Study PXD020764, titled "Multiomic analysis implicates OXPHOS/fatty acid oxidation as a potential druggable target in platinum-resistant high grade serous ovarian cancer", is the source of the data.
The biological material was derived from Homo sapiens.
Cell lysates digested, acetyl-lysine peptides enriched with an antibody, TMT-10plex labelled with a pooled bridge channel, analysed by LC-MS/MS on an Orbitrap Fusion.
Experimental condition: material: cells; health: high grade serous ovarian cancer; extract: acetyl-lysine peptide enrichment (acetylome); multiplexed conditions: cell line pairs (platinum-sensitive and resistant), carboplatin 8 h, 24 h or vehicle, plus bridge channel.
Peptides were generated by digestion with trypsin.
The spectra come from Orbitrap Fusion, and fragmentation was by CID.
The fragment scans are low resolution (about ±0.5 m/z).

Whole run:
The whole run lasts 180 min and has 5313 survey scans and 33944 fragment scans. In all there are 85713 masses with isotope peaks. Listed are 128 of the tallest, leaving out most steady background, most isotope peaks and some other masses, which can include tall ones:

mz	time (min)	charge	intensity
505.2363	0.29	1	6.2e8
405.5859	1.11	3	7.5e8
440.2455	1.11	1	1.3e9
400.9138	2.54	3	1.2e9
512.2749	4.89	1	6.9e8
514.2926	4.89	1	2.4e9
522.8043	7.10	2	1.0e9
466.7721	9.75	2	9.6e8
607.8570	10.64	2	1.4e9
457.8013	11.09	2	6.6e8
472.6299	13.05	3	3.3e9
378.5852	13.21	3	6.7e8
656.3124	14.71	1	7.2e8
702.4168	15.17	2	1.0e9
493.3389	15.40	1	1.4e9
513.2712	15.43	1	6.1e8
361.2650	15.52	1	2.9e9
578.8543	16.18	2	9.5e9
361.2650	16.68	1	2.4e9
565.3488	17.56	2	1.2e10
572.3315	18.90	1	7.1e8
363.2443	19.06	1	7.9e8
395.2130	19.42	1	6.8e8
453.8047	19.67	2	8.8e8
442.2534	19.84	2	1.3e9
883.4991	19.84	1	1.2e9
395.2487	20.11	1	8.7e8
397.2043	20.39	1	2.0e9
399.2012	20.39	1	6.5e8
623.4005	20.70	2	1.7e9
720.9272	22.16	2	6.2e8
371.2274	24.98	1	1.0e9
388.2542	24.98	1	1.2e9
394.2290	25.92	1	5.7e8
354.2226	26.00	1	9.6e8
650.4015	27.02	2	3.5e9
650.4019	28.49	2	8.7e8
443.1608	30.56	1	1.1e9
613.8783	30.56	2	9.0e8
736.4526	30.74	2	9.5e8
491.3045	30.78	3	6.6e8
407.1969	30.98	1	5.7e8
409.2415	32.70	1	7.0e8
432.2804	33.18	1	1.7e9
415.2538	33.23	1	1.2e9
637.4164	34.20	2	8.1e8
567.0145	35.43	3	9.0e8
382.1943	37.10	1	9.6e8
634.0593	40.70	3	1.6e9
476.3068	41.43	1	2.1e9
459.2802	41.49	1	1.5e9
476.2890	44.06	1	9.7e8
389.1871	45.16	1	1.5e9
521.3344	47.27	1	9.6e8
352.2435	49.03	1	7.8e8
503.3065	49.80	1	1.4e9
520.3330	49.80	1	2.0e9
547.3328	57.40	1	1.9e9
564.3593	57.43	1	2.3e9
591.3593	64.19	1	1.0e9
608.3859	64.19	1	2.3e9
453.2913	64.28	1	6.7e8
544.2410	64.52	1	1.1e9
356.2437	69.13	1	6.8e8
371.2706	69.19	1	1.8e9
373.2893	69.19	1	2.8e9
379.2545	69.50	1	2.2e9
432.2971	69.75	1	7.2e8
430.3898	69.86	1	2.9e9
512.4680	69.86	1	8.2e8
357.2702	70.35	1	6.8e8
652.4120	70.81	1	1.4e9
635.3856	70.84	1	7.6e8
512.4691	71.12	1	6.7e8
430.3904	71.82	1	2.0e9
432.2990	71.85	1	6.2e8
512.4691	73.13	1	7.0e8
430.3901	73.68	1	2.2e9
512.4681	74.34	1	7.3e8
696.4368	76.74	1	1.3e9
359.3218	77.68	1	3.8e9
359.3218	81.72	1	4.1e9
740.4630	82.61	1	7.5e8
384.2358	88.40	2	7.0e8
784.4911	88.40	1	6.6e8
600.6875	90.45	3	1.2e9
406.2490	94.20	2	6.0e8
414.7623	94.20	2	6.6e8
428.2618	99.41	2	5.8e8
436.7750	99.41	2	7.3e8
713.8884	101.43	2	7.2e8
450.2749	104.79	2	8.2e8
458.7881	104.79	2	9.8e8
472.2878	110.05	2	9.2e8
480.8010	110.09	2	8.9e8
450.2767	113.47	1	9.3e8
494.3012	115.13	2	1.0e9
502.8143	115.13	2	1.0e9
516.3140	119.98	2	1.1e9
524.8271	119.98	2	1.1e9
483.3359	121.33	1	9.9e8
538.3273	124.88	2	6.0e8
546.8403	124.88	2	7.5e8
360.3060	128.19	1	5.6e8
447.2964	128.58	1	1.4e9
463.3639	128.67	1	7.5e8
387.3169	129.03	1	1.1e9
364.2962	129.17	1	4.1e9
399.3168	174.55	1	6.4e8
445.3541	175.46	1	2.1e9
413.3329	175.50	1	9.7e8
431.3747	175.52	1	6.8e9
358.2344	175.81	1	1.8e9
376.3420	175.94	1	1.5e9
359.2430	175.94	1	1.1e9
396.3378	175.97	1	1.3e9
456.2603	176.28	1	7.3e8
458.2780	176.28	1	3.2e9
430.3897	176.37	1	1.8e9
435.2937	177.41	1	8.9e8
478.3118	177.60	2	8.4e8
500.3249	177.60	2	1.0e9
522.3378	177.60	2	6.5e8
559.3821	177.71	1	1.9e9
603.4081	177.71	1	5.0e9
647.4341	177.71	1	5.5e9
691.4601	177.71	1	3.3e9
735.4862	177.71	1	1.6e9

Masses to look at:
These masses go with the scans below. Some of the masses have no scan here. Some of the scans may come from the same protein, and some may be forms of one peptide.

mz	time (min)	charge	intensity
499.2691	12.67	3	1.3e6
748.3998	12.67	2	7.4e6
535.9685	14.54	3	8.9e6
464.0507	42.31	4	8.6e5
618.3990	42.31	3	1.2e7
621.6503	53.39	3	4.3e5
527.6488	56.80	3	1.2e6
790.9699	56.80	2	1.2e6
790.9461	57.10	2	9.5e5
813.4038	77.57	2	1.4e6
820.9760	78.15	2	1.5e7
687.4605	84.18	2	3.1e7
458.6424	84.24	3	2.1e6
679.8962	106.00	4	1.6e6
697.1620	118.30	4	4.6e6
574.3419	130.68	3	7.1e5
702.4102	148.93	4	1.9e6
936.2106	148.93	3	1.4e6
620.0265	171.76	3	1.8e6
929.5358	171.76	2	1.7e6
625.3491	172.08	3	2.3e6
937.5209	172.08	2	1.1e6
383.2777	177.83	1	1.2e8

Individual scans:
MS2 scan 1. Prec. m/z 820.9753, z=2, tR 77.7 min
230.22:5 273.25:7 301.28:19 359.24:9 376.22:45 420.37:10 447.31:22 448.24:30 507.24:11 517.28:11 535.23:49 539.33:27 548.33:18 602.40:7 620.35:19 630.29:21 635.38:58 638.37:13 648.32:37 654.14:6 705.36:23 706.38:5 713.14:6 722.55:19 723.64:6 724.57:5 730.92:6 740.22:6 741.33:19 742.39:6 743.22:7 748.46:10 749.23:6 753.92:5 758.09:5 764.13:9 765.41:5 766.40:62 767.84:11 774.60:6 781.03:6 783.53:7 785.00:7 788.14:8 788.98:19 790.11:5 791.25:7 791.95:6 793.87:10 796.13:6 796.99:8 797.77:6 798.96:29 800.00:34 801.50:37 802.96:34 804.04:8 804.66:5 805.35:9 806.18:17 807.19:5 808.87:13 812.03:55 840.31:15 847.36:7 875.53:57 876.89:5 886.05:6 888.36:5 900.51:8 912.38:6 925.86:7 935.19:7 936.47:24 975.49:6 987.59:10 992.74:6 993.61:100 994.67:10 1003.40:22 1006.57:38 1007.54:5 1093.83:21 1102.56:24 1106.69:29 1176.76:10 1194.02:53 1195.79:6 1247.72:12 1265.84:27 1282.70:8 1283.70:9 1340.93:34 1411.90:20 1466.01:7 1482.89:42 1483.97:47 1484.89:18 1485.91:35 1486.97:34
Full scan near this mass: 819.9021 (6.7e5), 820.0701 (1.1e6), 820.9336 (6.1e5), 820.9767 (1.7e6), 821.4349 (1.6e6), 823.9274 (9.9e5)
Proposed sequence: [TMT6plex]-AFSIGK[Acetyl]MSTAK[TMT6plex]
Estimated probability: 0.99
Source protein: U2 snRNP-associated SURP motif-containing protein (U2SURP, O15042)
Peaks accounted for: 376.22: y1 | 447.31: y2 | 548.33: y3 | 635.38: y4 | 766.40: y5 | 936.47: y6 | 993.61: y7 | 1106.69: y8 | 1194.02: y9 | 1340.93: y10 | 301.28: b1 | 448.24: b2 | 535.23: b3 | 648.32: b4 | 705.36: b5 | 875.53: b6 | 1006.57: b7 | 1093.83: b8 | 1265.84: b10 | 359.24: y1-NH3 | 748.46: y5-H2O | 975.49: y7-H2O | 517.28: b3-H2O | 630.29: b4-H2O | 1247.72: b10-H2O | 273.25: a1 | 420.37: a2 | 507.24: a3 | 620.35: a4 | 1176.76: b9-H2O or y9-NH3 | 812.03: p-H2O²⁺ | 706.38: b5 M+1 | 994.67: y7 M+1 | 1007.54: b7 M+1

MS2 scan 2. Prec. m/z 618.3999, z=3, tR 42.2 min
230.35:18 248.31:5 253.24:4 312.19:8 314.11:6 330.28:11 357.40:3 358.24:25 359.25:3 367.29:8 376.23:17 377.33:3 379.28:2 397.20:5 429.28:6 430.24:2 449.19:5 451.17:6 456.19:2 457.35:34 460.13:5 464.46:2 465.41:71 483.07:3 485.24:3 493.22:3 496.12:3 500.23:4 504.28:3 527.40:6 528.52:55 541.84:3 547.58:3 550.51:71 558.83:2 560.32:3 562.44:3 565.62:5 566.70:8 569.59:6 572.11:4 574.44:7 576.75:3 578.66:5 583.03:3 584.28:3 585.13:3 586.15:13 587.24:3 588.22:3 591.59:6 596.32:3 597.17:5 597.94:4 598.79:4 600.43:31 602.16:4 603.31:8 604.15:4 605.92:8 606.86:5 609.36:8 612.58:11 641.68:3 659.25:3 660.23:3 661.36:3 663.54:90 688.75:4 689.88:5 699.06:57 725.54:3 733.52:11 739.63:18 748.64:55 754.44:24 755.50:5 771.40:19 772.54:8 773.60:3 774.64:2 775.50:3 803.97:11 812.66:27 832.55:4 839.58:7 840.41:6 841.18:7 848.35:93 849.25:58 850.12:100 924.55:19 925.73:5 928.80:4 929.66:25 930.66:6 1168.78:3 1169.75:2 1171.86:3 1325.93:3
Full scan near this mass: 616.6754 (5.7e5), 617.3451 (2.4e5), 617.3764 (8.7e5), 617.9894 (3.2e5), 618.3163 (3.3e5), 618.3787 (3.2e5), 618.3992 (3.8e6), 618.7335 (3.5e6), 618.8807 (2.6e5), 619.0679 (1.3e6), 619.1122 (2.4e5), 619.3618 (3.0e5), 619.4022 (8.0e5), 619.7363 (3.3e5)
Proposed sequence: [TMT6plex]-QVAPEK[Acetyl]PVK[TMT6plex]K[TMT6plex]
Estimated probability: 0.99
Source protein: Activated RNA polymerase II transcriptional coactivator p15 (SUB1, P53999)
Peaks accounted for: 376.23: y1 | 733.52: y2 | 832.55: y3 | 929.66: y4 | 465.41: y4²⁺ | 550.51: y5²⁺ | 1325.93: y7 | 663.54: y7²⁺ | 699.06: y8²⁺ | 748.64: y9²⁺ | 358.24: b1 | 457.35: b2 | 528.52: b3 | 754.44: b5 | 924.55: b6 | 605.92: y6-H2O²⁺ | 330.28: a1 | 429.28: a2 | 367.29: y2²⁺ or y5³⁺ | 739.63: b9²⁺ or y9-H2O²⁺ | 612.58: p-H2O³⁺ | 377.33: y1 M+1 | 755.50: b5 M+1 | 925.73: b6 M+1 | 930.66: y4 M+1

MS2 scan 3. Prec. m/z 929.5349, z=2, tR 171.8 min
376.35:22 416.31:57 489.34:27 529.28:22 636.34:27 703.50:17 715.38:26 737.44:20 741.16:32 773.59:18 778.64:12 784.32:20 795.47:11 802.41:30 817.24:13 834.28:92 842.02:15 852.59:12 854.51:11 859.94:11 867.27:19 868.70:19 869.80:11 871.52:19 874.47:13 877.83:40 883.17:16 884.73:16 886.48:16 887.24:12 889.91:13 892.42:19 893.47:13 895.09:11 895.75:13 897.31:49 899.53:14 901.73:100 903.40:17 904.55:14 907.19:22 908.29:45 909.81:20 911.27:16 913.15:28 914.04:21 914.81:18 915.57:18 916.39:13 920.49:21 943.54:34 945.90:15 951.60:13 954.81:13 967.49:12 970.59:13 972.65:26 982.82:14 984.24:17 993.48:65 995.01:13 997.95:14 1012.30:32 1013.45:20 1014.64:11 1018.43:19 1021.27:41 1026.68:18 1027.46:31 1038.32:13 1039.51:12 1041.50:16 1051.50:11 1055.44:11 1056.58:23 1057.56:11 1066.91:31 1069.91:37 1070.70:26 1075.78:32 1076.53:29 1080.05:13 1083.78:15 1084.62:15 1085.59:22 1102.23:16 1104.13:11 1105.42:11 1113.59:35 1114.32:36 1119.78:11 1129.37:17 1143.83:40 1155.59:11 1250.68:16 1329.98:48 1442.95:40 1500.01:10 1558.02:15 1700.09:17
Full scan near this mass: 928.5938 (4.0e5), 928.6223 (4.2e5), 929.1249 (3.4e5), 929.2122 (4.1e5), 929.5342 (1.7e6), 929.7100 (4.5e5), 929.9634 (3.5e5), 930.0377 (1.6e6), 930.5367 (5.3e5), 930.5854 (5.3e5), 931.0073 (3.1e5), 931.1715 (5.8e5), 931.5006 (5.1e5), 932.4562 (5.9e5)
Proposed sequence: [TMT6plex]-ADIWSLGITAIELAR
Estimated probability: 0.99
Source protein: Serine/threonine-protein kinase 24 (STK24, Q9Y6E0)
Peaks accounted for: 773.59: y7 | 886.48: y8 | 943.54: y9 | 1056.58: y10 | 1143.83: y11 | 1329.98: y12 | 1442.95: y13 | 1558.02: y14 | 416.31: b2 | 529.28: b3 | 715.38: b4 | 802.41: b5 | 915.57: b6 | 972.65: b7 | 1085.59: b8 | 1500.01: b12 | 920.49: p-H2O²⁺ | 916.39: b6 M+1 | 1057.56: y10 M+1

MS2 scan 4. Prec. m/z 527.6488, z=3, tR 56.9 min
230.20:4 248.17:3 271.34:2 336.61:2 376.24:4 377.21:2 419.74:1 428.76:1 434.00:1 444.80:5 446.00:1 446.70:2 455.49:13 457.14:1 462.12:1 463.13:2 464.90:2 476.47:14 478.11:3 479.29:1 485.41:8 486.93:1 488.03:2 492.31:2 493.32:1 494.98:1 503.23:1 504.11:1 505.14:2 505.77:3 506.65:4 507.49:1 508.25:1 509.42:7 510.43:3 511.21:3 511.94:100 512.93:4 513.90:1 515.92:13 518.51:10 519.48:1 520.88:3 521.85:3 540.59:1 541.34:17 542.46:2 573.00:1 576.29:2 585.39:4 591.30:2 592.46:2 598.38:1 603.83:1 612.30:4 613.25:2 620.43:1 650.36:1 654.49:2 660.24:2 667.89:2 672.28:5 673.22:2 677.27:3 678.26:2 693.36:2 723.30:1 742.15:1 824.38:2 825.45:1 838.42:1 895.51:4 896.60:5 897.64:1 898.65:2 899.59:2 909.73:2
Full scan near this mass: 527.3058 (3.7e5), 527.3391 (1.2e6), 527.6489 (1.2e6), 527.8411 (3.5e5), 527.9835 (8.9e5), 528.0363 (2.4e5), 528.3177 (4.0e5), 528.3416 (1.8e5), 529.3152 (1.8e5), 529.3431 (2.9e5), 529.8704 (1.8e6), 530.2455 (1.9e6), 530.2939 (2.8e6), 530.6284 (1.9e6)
Proposed sequence: [TMT6plex]-LNQSPSLAPVK[Acetyl]R
Estimated probability: 0.90
Source protein: Activity-dependent neuroprotector homeobox protein (ADNP, Q9H2P0)
Peaks accounted for: 541.34: y4 | 612.30: y5 | 455.49: y8²⁺ | 585.39: b3 | 672.28: b4 | 485.41: b7²⁺ | 520.88: b8²⁺ | 476.47: b7-H2O²⁺ | 511.94: b8-H2O²⁺ | 542.46: y4 M+1 | 613.25: y5 M+1 | 673.22: b4 M+1

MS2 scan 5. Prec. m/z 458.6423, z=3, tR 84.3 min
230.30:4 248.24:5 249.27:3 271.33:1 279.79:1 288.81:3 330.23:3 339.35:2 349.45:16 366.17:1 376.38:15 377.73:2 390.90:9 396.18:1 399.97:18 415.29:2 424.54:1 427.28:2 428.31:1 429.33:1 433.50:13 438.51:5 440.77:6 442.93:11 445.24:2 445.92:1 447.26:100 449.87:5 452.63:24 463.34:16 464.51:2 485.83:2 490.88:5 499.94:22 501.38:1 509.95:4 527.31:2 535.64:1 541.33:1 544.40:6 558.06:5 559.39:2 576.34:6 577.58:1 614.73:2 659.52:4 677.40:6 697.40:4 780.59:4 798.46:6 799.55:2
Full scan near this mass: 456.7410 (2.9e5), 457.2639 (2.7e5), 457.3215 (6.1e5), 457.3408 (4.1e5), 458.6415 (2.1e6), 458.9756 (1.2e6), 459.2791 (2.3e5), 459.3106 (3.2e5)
Proposed sequence: [TMT6plex]-LALK[Acetyl]TLSK[TMT6plex]
Estimated probability: 0.95
Source protein: Proteasome adapter and scaffold protein ECM29 (ECPAS, Q5VYK3) (or a close relative)
Peaks accounted for: 376.38: y1 | 463.34: y2 | 576.34: y3 | 677.40: y4 | 339.35: y4²⁺ | 697.40: b4 | 349.45: b4²⁺ | 798.46: b5 | 399.97: b5²⁺ | 499.94: b7²⁺ | 445.24: y2-H2O | 390.90: b5-H2O²⁺ | 447.26: b6-H2O²⁺ | 452.63: p-H2O³⁺ | 464.51: y2 M+1 | 799.55: b5 M+1

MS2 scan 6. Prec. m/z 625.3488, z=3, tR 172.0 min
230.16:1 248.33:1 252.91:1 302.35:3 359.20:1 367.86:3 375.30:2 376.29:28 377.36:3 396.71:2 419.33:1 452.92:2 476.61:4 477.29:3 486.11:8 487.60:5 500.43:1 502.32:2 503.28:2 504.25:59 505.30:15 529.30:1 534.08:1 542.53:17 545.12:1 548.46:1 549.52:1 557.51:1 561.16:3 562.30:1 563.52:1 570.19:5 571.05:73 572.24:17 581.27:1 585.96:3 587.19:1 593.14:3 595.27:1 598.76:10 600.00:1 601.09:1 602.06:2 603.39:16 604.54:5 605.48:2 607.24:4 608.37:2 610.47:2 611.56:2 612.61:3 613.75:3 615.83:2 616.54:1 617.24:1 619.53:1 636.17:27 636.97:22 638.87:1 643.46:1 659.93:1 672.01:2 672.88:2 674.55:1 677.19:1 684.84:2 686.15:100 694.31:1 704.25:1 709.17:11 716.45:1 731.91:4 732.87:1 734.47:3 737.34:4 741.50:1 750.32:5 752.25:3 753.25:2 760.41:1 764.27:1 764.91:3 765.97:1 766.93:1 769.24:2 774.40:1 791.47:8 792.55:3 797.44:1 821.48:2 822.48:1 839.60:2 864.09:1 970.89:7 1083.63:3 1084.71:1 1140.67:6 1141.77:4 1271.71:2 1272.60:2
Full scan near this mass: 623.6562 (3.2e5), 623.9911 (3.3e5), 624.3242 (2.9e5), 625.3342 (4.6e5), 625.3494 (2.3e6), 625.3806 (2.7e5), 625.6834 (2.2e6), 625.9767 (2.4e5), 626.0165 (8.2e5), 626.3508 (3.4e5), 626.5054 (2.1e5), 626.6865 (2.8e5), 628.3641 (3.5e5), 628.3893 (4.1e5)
Proposed sequence: [TMT6plex]-DFIFSMLGMVQK[TMT6plex]
Estimated probability: 0.99
Source protein: Nucleotidyltransferase MB21D2 (MB21D2, Q8IYB1)
Peaks accounted for: 376.29: y1 | 504.25: y2 | 603.39: y3 | 302.35: y3²⁺ | 734.47: y4 | 791.47: y5 | 839.60: b5 | 486.11: b6²⁺ | 1083.63: b7 | 542.53: b7²⁺ | 1140.67: b8 | 571.05: b8²⁺ | 1271.71: b9 | 636.17: b9²⁺ | 686.15: b10²⁺ | 377.36: y1 M+1 | 505.30: y2 M+1 | 604.54: y3 M+1 | 792.55: y5 M+1 | 1084.71: b7 M+1 | 1141.77: b8 M+1 | 1272.60: b9 M+1

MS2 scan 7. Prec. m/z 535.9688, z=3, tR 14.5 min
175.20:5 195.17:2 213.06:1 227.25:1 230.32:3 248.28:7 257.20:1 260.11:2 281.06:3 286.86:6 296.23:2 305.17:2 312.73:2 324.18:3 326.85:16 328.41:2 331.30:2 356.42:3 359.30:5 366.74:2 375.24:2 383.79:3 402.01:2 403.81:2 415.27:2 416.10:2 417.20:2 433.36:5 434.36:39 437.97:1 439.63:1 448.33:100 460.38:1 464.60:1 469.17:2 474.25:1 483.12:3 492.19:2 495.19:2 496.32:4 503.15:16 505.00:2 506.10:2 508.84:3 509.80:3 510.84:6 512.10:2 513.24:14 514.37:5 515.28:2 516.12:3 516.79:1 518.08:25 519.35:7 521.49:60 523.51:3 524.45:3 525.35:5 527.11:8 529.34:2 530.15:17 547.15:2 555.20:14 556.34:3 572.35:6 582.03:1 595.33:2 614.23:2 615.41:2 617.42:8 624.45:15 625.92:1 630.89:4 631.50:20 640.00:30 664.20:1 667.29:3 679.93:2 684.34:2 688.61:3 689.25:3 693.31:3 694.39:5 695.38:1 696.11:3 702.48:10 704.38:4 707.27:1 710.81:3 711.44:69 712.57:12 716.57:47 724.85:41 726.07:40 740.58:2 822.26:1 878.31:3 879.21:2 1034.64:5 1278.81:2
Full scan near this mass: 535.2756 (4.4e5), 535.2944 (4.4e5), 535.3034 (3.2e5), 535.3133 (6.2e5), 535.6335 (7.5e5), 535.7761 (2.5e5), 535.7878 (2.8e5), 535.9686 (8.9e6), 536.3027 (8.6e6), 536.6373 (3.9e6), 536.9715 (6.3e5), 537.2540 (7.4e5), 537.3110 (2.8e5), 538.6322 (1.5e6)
Proposed sequence: [TMT6plex]-EGRPPEPTPAK[Acetyl]R
Estimated probability: 0.99
Source protein: Serine/arginine repetitive matrix protein 2 (SRRM2, Q9UQ35)
Peaks accounted for: 175.20: y1 | 513.24: y4 | 614.23: y5 | 711.44: y6 | 356.42: y6²⁺ | 1034.64: y9 | 518.08: y9²⁺ | 624.45: y11²⁺ | 359.30: b1 | 572.35: b3 | 286.86: b3²⁺ | 383.79: b5²⁺ | 448.33: b6²⁺ | 631.50: b10²⁺ | 716.57: b11²⁺ | 496.32: y4-NH3 | 555.20: b3-NH3 | 331.30: a1 | 530.15: p-H2O³⁺ | 514.37: y4 M+1 | 556.34: b3-NH3 M+1 | 712.57: y6 M+1

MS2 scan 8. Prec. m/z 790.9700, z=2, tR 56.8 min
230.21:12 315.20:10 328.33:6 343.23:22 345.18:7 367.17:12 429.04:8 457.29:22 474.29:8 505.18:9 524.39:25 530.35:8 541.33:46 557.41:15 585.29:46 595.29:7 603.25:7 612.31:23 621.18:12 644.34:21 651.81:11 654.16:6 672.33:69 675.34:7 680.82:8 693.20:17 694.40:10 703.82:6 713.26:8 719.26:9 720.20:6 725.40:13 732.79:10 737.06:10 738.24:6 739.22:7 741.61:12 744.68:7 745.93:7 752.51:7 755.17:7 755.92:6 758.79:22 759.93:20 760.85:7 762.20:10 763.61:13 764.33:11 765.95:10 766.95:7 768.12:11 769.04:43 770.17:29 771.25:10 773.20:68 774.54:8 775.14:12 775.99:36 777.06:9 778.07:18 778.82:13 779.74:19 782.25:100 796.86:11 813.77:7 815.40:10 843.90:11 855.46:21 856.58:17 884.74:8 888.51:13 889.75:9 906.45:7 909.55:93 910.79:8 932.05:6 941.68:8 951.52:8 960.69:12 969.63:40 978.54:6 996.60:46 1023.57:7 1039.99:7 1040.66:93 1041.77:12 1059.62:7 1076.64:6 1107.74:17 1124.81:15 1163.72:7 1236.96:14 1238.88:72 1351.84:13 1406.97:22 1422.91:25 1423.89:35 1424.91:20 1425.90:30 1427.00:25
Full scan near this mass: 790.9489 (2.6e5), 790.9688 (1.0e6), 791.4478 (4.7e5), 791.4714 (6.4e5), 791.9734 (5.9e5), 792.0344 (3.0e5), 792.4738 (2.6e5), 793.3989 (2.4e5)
The same neutral mass as scan 4, at another charge and at about the same time. Recurring here: scan 4's b3, b4, y4 and y5.
Proposed sequence: [TMT6plex]-LNQSPSLAPVK[Acetyl]R
Estimated probability: 0.99
Source protein: Activity-dependent neuroprotector homeobox protein (ADNP, Q9H2P0)
Peaks accounted for: 345.18: y2 | 541.33: y4 | 612.31: y5 | 725.40: y6 | 909.55: y8 | 996.60: y9 | 1124.81: y10 | 1238.88: y11 | 343.23: b1 | 457.29: b2 | 585.29: b3 | 672.33: b4 | 969.63: b7 | 1040.66: b8 | 1406.97: b11 | 328.33: y2-NH3 | 524.39: y4-NH3 | 595.29: y5-NH3 | 978.54: y9-H2O | 752.51: b5-NH3 | 951.52: b7-H2O | 1023.57: b8-NH3 | 315.20: a1 | 557.41: a3 | 644.34: a4 | 782.25: p-H2O²⁺ | 1041.77: b8 M+1

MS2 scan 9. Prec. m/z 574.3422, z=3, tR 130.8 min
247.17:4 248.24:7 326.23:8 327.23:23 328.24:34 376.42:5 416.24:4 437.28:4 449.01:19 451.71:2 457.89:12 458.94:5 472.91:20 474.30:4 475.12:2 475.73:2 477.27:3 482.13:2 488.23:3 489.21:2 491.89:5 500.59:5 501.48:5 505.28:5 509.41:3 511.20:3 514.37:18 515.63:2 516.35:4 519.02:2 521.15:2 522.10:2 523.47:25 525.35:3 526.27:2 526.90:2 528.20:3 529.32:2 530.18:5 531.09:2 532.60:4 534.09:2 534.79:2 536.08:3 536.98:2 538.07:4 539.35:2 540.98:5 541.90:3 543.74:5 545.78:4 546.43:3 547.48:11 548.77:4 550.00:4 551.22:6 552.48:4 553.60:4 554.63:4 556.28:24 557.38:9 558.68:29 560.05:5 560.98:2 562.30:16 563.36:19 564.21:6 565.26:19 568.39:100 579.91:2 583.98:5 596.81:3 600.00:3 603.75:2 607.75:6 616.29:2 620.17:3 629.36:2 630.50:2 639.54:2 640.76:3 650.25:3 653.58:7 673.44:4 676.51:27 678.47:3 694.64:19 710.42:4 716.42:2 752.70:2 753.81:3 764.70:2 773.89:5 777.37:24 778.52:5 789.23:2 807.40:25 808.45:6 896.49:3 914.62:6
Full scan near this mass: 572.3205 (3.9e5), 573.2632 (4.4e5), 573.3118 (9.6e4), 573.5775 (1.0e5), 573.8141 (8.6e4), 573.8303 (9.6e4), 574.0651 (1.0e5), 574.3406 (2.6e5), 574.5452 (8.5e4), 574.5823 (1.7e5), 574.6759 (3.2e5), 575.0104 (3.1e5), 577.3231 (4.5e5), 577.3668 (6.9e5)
Proposed sequence: [TMT6plex]-GFLFLHTLFIQR
Estimated probability: 0.99
Source protein: Mitochondrial Rho GTPase 1 (RHOT1, Q8IXI2)
Peaks accounted for: 563.36: y4 | 676.51: y5 | 777.37: y6 | 914.62: y7 | 457.89: y7²⁺ | 547.48: b3 | 694.64: b4 | 807.40: b5 | 472.91: b6²⁺ | 523.47: b7²⁺ | 449.01: y7-H2O²⁺ | 514.37: y8²⁺ or b7-H2O²⁺ | 568.39: p-H2O³⁺ | 564.21: y4 M+1 | 778.52: y6 M+1 | 808.45: b5 M+1

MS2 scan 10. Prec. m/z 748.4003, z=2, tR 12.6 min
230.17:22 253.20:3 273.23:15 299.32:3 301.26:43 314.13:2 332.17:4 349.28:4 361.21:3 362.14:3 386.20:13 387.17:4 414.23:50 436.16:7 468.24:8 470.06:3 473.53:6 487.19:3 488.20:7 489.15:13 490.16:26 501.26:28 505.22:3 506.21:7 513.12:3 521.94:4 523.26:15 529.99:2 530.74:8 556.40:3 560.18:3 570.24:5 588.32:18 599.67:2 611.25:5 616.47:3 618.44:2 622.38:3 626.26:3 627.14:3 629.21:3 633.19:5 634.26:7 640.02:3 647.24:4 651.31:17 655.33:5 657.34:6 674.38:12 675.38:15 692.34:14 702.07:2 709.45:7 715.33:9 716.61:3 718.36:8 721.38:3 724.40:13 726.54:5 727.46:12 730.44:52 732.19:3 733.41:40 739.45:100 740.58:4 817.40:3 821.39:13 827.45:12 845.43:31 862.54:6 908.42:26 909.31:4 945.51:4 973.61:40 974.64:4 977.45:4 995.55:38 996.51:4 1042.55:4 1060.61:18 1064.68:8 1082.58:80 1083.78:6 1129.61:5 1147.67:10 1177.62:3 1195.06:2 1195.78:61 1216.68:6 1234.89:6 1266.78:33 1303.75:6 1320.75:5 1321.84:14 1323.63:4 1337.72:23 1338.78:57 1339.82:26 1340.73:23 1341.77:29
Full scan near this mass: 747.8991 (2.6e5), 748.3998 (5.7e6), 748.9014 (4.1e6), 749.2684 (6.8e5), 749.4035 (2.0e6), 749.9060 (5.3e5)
Proposed sequence: [TMT6plex]-ALSSSK[Acetyl]QSSSSR
Estimated probability: 0.99
Source protein: Activated RNA polymerase II transcriptional coactivator p15 (SUB1, P53999)
Peaks accounted for: 349.28: y3 | 436.16: y4 | 523.26: y5 | 651.31: y6 | 821.39: y7 | 908.42: y8 | 995.55: y9 | 1082.58: y10 | 1195.78: y11 | 301.26: b1 | 414.23: b2 | 501.26: b3 | 588.32: b4 | 675.38: b5 | 845.43: b6 | 973.61: b7 | 1060.61: b8 | 1147.67: b9 | 1321.84: b11 | 332.17: y3-NH3 | 505.22: y5-H2O | 506.21: y5-NH3 | 634.26: y6-NH3 | 977.45: y9-H2O | 1177.62: y11-H2O | 570.24: b4-H2O | 657.34: b5-H2O | 827.45: b6-H2O | 1042.55: b8-H2O | 1129.61: b9-H2O | 1216.68: b10-H2O | 1303.75: b11-H2O | 273.23: a1 | 386.20: a2 | 739.45: p-H2O²⁺ | 909.31: y8 M+1 | 974.64: b7 M+1 | 996.51: y9 M+1

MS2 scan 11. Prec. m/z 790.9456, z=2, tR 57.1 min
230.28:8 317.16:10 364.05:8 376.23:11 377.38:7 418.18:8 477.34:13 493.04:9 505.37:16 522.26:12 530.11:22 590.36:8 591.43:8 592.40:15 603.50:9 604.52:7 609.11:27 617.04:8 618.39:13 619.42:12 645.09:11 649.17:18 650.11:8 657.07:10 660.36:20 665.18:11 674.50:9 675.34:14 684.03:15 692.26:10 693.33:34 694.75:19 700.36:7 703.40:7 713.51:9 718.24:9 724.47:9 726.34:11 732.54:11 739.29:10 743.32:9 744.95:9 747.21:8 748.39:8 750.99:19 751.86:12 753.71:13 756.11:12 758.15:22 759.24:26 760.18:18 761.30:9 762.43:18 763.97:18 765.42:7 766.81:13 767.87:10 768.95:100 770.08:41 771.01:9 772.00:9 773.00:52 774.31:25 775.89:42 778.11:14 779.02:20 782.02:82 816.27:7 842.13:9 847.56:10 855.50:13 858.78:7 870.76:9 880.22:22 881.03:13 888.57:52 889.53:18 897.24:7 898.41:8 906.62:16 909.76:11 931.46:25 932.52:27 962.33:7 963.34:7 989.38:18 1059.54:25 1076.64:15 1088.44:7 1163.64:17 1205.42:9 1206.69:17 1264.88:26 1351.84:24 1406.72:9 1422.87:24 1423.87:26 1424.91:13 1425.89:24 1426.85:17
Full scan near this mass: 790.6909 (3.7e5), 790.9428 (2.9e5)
Proposed sequence: [TMT6plex]-STSSTPVK[Acetyl]FISR
Estimated probability: 0.99
Source protein: Cysteine-rich protein 2-binding protein (KAT14, Q9H8E8)
Peaks accounted for: 522.26: y4 | 692.26: y5 | 888.57: y7 | 989.38: y8 | 1076.64: y9 | 1163.64: y10 | 1264.88: y11 | 317.16: b1 | 418.18: b2 | 505.37: b3 | 592.40: b4 | 693.33: b5 | 1059.54: b8 | 1206.69: b9 | 1406.72: b11 | 477.34: a3 | 675.34: b5-H2O or y5-NH3 | 782.02: p-H2O²⁺

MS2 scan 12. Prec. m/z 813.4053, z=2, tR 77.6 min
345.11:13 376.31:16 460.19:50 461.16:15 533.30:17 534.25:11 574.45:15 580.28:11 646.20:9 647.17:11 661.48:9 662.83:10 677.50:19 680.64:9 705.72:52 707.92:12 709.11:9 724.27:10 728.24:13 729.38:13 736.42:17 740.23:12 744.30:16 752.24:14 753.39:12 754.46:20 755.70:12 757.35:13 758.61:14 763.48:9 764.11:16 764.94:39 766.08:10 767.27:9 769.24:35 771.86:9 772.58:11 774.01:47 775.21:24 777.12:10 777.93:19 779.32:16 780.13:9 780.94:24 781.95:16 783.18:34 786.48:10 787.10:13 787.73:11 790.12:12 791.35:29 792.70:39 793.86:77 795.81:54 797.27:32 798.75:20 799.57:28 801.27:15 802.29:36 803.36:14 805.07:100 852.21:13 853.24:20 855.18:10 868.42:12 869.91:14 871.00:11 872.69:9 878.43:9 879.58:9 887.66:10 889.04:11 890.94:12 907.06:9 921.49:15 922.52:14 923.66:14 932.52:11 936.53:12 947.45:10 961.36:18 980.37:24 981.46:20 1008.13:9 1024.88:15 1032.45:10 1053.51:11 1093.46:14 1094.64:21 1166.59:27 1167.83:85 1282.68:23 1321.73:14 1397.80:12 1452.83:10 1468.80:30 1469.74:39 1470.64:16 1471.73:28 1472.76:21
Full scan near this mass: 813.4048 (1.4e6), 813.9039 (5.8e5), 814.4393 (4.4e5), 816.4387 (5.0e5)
Proposed sequence: [TMT6plex]-DDNMFQIGK[Acetyl]MR
Estimated probability: 0.99
Source protein: Activated RNA polymerase II transcriptional coactivator p15 (SUB1, P53999)
Peaks accounted for: 533.30: y4 | 646.20: y5 | 921.49: y7 | 1166.59: y9 | 345.11: b1 | 460.19: b2 | 980.37: b6 | 1093.46: b7 | 757.35: y6-NH3 | 461.16: b2 M+1

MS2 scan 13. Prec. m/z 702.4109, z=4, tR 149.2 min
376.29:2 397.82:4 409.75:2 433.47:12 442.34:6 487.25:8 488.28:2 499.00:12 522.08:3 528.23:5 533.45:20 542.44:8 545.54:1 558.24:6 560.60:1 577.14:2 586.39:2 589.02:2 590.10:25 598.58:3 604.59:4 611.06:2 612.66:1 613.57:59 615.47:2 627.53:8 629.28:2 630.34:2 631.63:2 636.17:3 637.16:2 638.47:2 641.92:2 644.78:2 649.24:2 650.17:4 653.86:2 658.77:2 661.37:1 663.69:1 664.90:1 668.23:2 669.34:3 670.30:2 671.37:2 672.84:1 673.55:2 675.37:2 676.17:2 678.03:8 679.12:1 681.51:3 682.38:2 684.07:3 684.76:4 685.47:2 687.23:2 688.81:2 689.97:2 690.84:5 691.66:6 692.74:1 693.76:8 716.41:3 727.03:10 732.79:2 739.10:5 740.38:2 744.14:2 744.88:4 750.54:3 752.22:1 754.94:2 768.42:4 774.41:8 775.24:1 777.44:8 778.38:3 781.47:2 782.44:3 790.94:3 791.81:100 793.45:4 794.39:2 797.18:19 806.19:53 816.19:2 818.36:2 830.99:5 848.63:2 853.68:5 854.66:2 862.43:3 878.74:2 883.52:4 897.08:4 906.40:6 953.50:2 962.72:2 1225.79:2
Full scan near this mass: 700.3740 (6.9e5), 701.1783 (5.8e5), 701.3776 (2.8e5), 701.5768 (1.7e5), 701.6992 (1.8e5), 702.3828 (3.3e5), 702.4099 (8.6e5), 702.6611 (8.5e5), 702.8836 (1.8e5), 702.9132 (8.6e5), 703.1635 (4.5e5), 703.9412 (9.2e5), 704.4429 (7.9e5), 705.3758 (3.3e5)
Proposed sequence: [TMT6plex]-IALALTAISLGTARPPPSMSAAGLAAR
Estimated probability: 0.99
Source protein: Serine/arginine repetitive matrix protein 2 (SRRM2, Q9UQ35)
Peaks accounted for: 487.25: y5 | 558.24: y6 | 629.28: y7 | 716.41: y8 | 613.57: y13²⁺ | 727.03: y15²⁺ | 777.44: y16²⁺ | 806.19: y17²⁺ | 862.43: y18²⁺ | 883.52: b7 | 499.00: b8²⁺ | 542.44: b9²⁺ | 627.53: b11²⁺ | 791.81: b14²⁺ | 797.18: y17-H2O²⁺ | 488.28: y5 M+1

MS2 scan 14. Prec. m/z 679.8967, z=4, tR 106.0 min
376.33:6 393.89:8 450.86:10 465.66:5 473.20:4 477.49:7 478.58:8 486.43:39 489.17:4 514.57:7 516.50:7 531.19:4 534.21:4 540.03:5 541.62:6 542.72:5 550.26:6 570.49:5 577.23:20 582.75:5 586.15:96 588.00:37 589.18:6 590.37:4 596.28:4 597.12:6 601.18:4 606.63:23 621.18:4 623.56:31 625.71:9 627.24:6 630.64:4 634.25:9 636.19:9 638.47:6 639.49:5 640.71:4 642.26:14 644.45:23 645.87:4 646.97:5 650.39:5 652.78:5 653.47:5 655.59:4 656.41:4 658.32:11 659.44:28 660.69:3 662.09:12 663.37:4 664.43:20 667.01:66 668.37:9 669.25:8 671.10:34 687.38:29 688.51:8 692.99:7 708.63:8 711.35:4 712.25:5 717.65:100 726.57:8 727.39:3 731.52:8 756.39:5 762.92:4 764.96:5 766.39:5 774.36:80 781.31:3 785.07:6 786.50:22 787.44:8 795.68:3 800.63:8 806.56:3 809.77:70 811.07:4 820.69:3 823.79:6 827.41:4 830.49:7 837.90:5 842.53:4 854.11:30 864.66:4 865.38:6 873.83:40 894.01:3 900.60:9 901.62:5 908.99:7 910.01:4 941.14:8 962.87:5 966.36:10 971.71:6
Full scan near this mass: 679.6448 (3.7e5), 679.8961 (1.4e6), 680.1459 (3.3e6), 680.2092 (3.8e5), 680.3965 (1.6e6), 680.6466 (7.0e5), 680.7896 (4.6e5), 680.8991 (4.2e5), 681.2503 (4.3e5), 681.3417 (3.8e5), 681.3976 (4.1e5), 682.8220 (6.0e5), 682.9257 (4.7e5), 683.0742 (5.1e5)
Proposed sequence: [TMT6plex]-FGQIVNM[Oxidation]LDK[Acetyl]LIRNPNSLK[TMT6plex]
Estimated probability: 0.85
Source protein: Ephrin type-A receptor 4 (EPHA4, P54764)
Peaks accounted for: 376.33: y1 | 586.15: y8²⁺ | 642.26: y9²⁺ | 717.65: b10²⁺ | 658.32: b4-NH3 | 623.56: b9-H2O²⁺ | 774.36: b5 or b11²⁺

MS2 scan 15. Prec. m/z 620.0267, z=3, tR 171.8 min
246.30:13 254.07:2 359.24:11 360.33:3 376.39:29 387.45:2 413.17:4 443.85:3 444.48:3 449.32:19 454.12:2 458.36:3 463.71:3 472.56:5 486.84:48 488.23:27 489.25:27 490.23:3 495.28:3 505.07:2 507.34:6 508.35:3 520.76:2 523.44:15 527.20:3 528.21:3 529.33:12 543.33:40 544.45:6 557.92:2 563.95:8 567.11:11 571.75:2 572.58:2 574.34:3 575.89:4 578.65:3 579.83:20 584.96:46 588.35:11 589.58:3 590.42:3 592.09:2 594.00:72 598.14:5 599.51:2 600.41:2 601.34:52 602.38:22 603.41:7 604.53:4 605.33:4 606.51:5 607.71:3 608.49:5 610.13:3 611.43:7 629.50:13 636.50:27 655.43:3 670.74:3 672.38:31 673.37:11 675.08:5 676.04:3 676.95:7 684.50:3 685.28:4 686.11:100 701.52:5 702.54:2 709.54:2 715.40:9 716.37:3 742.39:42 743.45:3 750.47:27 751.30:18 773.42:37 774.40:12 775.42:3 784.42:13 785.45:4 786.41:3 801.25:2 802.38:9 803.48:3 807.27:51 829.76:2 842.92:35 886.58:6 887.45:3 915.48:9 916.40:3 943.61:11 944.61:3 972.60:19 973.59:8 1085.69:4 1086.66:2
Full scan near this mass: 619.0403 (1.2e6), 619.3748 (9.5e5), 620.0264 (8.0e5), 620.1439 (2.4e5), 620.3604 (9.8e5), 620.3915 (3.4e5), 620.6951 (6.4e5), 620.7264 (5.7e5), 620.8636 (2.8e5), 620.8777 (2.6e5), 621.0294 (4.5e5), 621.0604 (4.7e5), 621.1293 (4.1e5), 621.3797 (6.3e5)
The same neutral mass as scan 3, at another charge and at about the same time. The peaks in common include scan 3's b4, b5, b6, b7, b8, y7, y8 and y9.
Proposed sequence: [TMT6plex]-ADIWSLGITAIELAR
Estimated probability: 0.99
Source protein: Serine/threonine-protein kinase 24 (STK24, Q9Y6E0)
Peaks accounted for: 359.24: y3 | 488.23: y4 | 601.34: y5 | 672.38: y6 | 773.42: y7 | 886.58: y8 | 443.85: y8²⁺ | 943.61: y9 | 529.33: b3 | 715.40: b4 | 802.38: b5 | 915.48: b6 | 972.60: b7 | 486.84: b7²⁺ | 1085.69: b8 | 543.33: b8²⁺ | 594.00: b9²⁺ | 629.50: b10²⁺ | 686.11: b11²⁺ | 750.47: b12²⁺ | 807.27: b13²⁺ | 842.92: b14²⁺ | 784.42: b5-H2O | 584.96: b9-H2O²⁺ | 360.33: y3 M+1 | 602.38: y5 M+1 | 673.37: y6 M+1 | 716.37: b4 M+1 | 774.40: y7 M+1 | 785.45: b5-H2O M+1 | 803.48: b5 M+1 | 916.40: b6 M+1 | 944.61: y9 M+1 | 973.59: b7 M+1 | 1086.66: b8 M+1

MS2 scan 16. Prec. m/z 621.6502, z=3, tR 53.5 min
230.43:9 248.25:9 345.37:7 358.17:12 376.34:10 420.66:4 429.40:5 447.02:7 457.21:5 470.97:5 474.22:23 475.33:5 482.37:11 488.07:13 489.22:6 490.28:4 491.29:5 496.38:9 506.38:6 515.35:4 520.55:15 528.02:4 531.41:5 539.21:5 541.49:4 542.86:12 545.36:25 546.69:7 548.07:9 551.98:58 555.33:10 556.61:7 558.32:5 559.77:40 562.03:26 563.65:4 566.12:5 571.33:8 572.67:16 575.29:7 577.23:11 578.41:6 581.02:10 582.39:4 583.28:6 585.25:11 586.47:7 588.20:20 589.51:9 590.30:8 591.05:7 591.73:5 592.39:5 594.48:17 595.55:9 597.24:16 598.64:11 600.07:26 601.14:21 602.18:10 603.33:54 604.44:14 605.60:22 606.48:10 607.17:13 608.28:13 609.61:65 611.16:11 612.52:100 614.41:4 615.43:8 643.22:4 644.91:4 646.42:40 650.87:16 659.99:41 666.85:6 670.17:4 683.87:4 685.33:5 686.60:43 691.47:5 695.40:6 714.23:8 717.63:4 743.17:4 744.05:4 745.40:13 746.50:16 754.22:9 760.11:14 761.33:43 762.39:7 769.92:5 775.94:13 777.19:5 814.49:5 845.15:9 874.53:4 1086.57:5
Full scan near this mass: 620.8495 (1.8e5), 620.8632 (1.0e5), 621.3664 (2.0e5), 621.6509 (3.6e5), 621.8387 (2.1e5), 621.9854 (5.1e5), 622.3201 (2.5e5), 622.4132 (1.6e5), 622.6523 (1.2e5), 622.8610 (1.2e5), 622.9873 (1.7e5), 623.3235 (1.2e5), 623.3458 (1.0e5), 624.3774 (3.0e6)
Proposed sequence: [TMT6plex]-SEDVTPMEVTAEK[Acetyl]R
Estimated probability: 0.99
Source protein: Nuclear factor of activated T-cells 5 (NFAT5, O94916)
Peaks accounted for: 474.22: y3 | 545.36: y4 | 646.42: y5 | 745.40: y6 | 874.53: y7 | 551.98: y9²⁺ | 761.33: b5 | 559.77: b8²⁺ | 609.61: b9²⁺ | 659.99: b10²⁺ | 760.11: b12²⁺ | 845.15: b13²⁺ | 650.87: b10-H2O²⁺ | 686.60: b11-H2O²⁺ | 475.33: y3 M+1 | 762.39: b5 M+1

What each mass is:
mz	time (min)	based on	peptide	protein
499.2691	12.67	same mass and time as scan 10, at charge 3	[TMT6plex]-ALSSSK[Acetyl]QSSSSR	SUB1
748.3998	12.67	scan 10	[TMT6plex]-ALSSSK[Acetyl]QSSSSR	SUB1
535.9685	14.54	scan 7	[TMT6plex]-EGRPPEPTPAK[Acetyl]R	SRRM2
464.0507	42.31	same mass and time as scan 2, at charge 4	[TMT6plex]-QVAPEK[Acetyl]PVK[TMT6plex]K[TMT6plex]	SUB1
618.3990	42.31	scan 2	[TMT6plex]-QVAPEK[Acetyl]PVK[TMT6plex]K[TMT6plex]	SUB1
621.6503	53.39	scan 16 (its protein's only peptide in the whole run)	[TMT6plex]-SEDVTPMEVTAEK[Acetyl]R	NFAT5 (rests on one peptide)
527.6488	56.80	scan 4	[TMT6plex]-LNQSPSLAPVK[Acetyl]R	ADNP
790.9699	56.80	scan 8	[TMT6plex]-LNQSPSLAPVK[Acetyl]R	ADNP
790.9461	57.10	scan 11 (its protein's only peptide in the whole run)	[TMT6plex]-STSSTPVK[Acetyl]FISR	KAT14 (rests on one peptide)
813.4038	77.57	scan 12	[TMT6plex]-DDNMFQIGK[Acetyl]MR	SUB1
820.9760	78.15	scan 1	[TMT6plex]-AFSIGK[Acetyl]MSTAK[TMT6plex]	U2SURP
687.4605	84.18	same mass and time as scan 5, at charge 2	[TMT6plex]-LALK[Acetyl]TLSK[TMT6plex]	ECPAS (or a close relative)
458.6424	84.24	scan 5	[TMT6plex]-LALK[Acetyl]TLSK[TMT6plex]	ECPAS (or a close relative)
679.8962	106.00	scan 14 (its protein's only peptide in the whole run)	[TMT6plex]-FGQIVNM[Oxidation]LDK[Acetyl]LIRNPNSLK[TMT6plex]	EPHA4 (rests on one peptide)
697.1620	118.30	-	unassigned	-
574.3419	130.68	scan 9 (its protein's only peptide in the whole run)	[TMT6plex]-GFLFLHTLFIQR	RHOT1 (rests on one peptide)
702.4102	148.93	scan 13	[TMT6plex]-IALALTAISLGTARPPPSMSAAGLAAR	SRRM2
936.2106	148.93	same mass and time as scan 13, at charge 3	[TMT6plex]-IALALTAISLGTARPPPSMSAAGLAAR	SRRM2
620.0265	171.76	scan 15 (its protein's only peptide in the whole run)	[TMT6plex]-ADIWSLGITAIELAR	STK24 (rests on one peptide)
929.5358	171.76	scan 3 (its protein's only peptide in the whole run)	[TMT6plex]-ADIWSLGITAIELAR	STK24 (rests on one peptide)
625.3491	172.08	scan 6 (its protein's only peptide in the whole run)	[TMT6plex]-DFIFSMLGMVQK[TMT6plex]	MB21D2 (rests on one peptide)
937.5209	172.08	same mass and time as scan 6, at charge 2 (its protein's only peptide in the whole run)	[TMT6plex]-DFIFSMLGMVQK[TMT6plex]	MB21D2 (rests on one peptide)
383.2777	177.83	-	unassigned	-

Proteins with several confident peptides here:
- Scans 2, 10 and 12: 3 peptides of Activated RNA polymerase II transcriptional coactivator p15 (SUB1, P53999). These scans cover residues 30-39 and 48-70 of its 127 residues.
- Scans 7 and 13: 2 peptides of Serine/arginine repetitive matrix protein 2 (SRRM2, Q9UQ35). These scans cover residues 2181-2207 and 2592-2603 of its 2752 residues.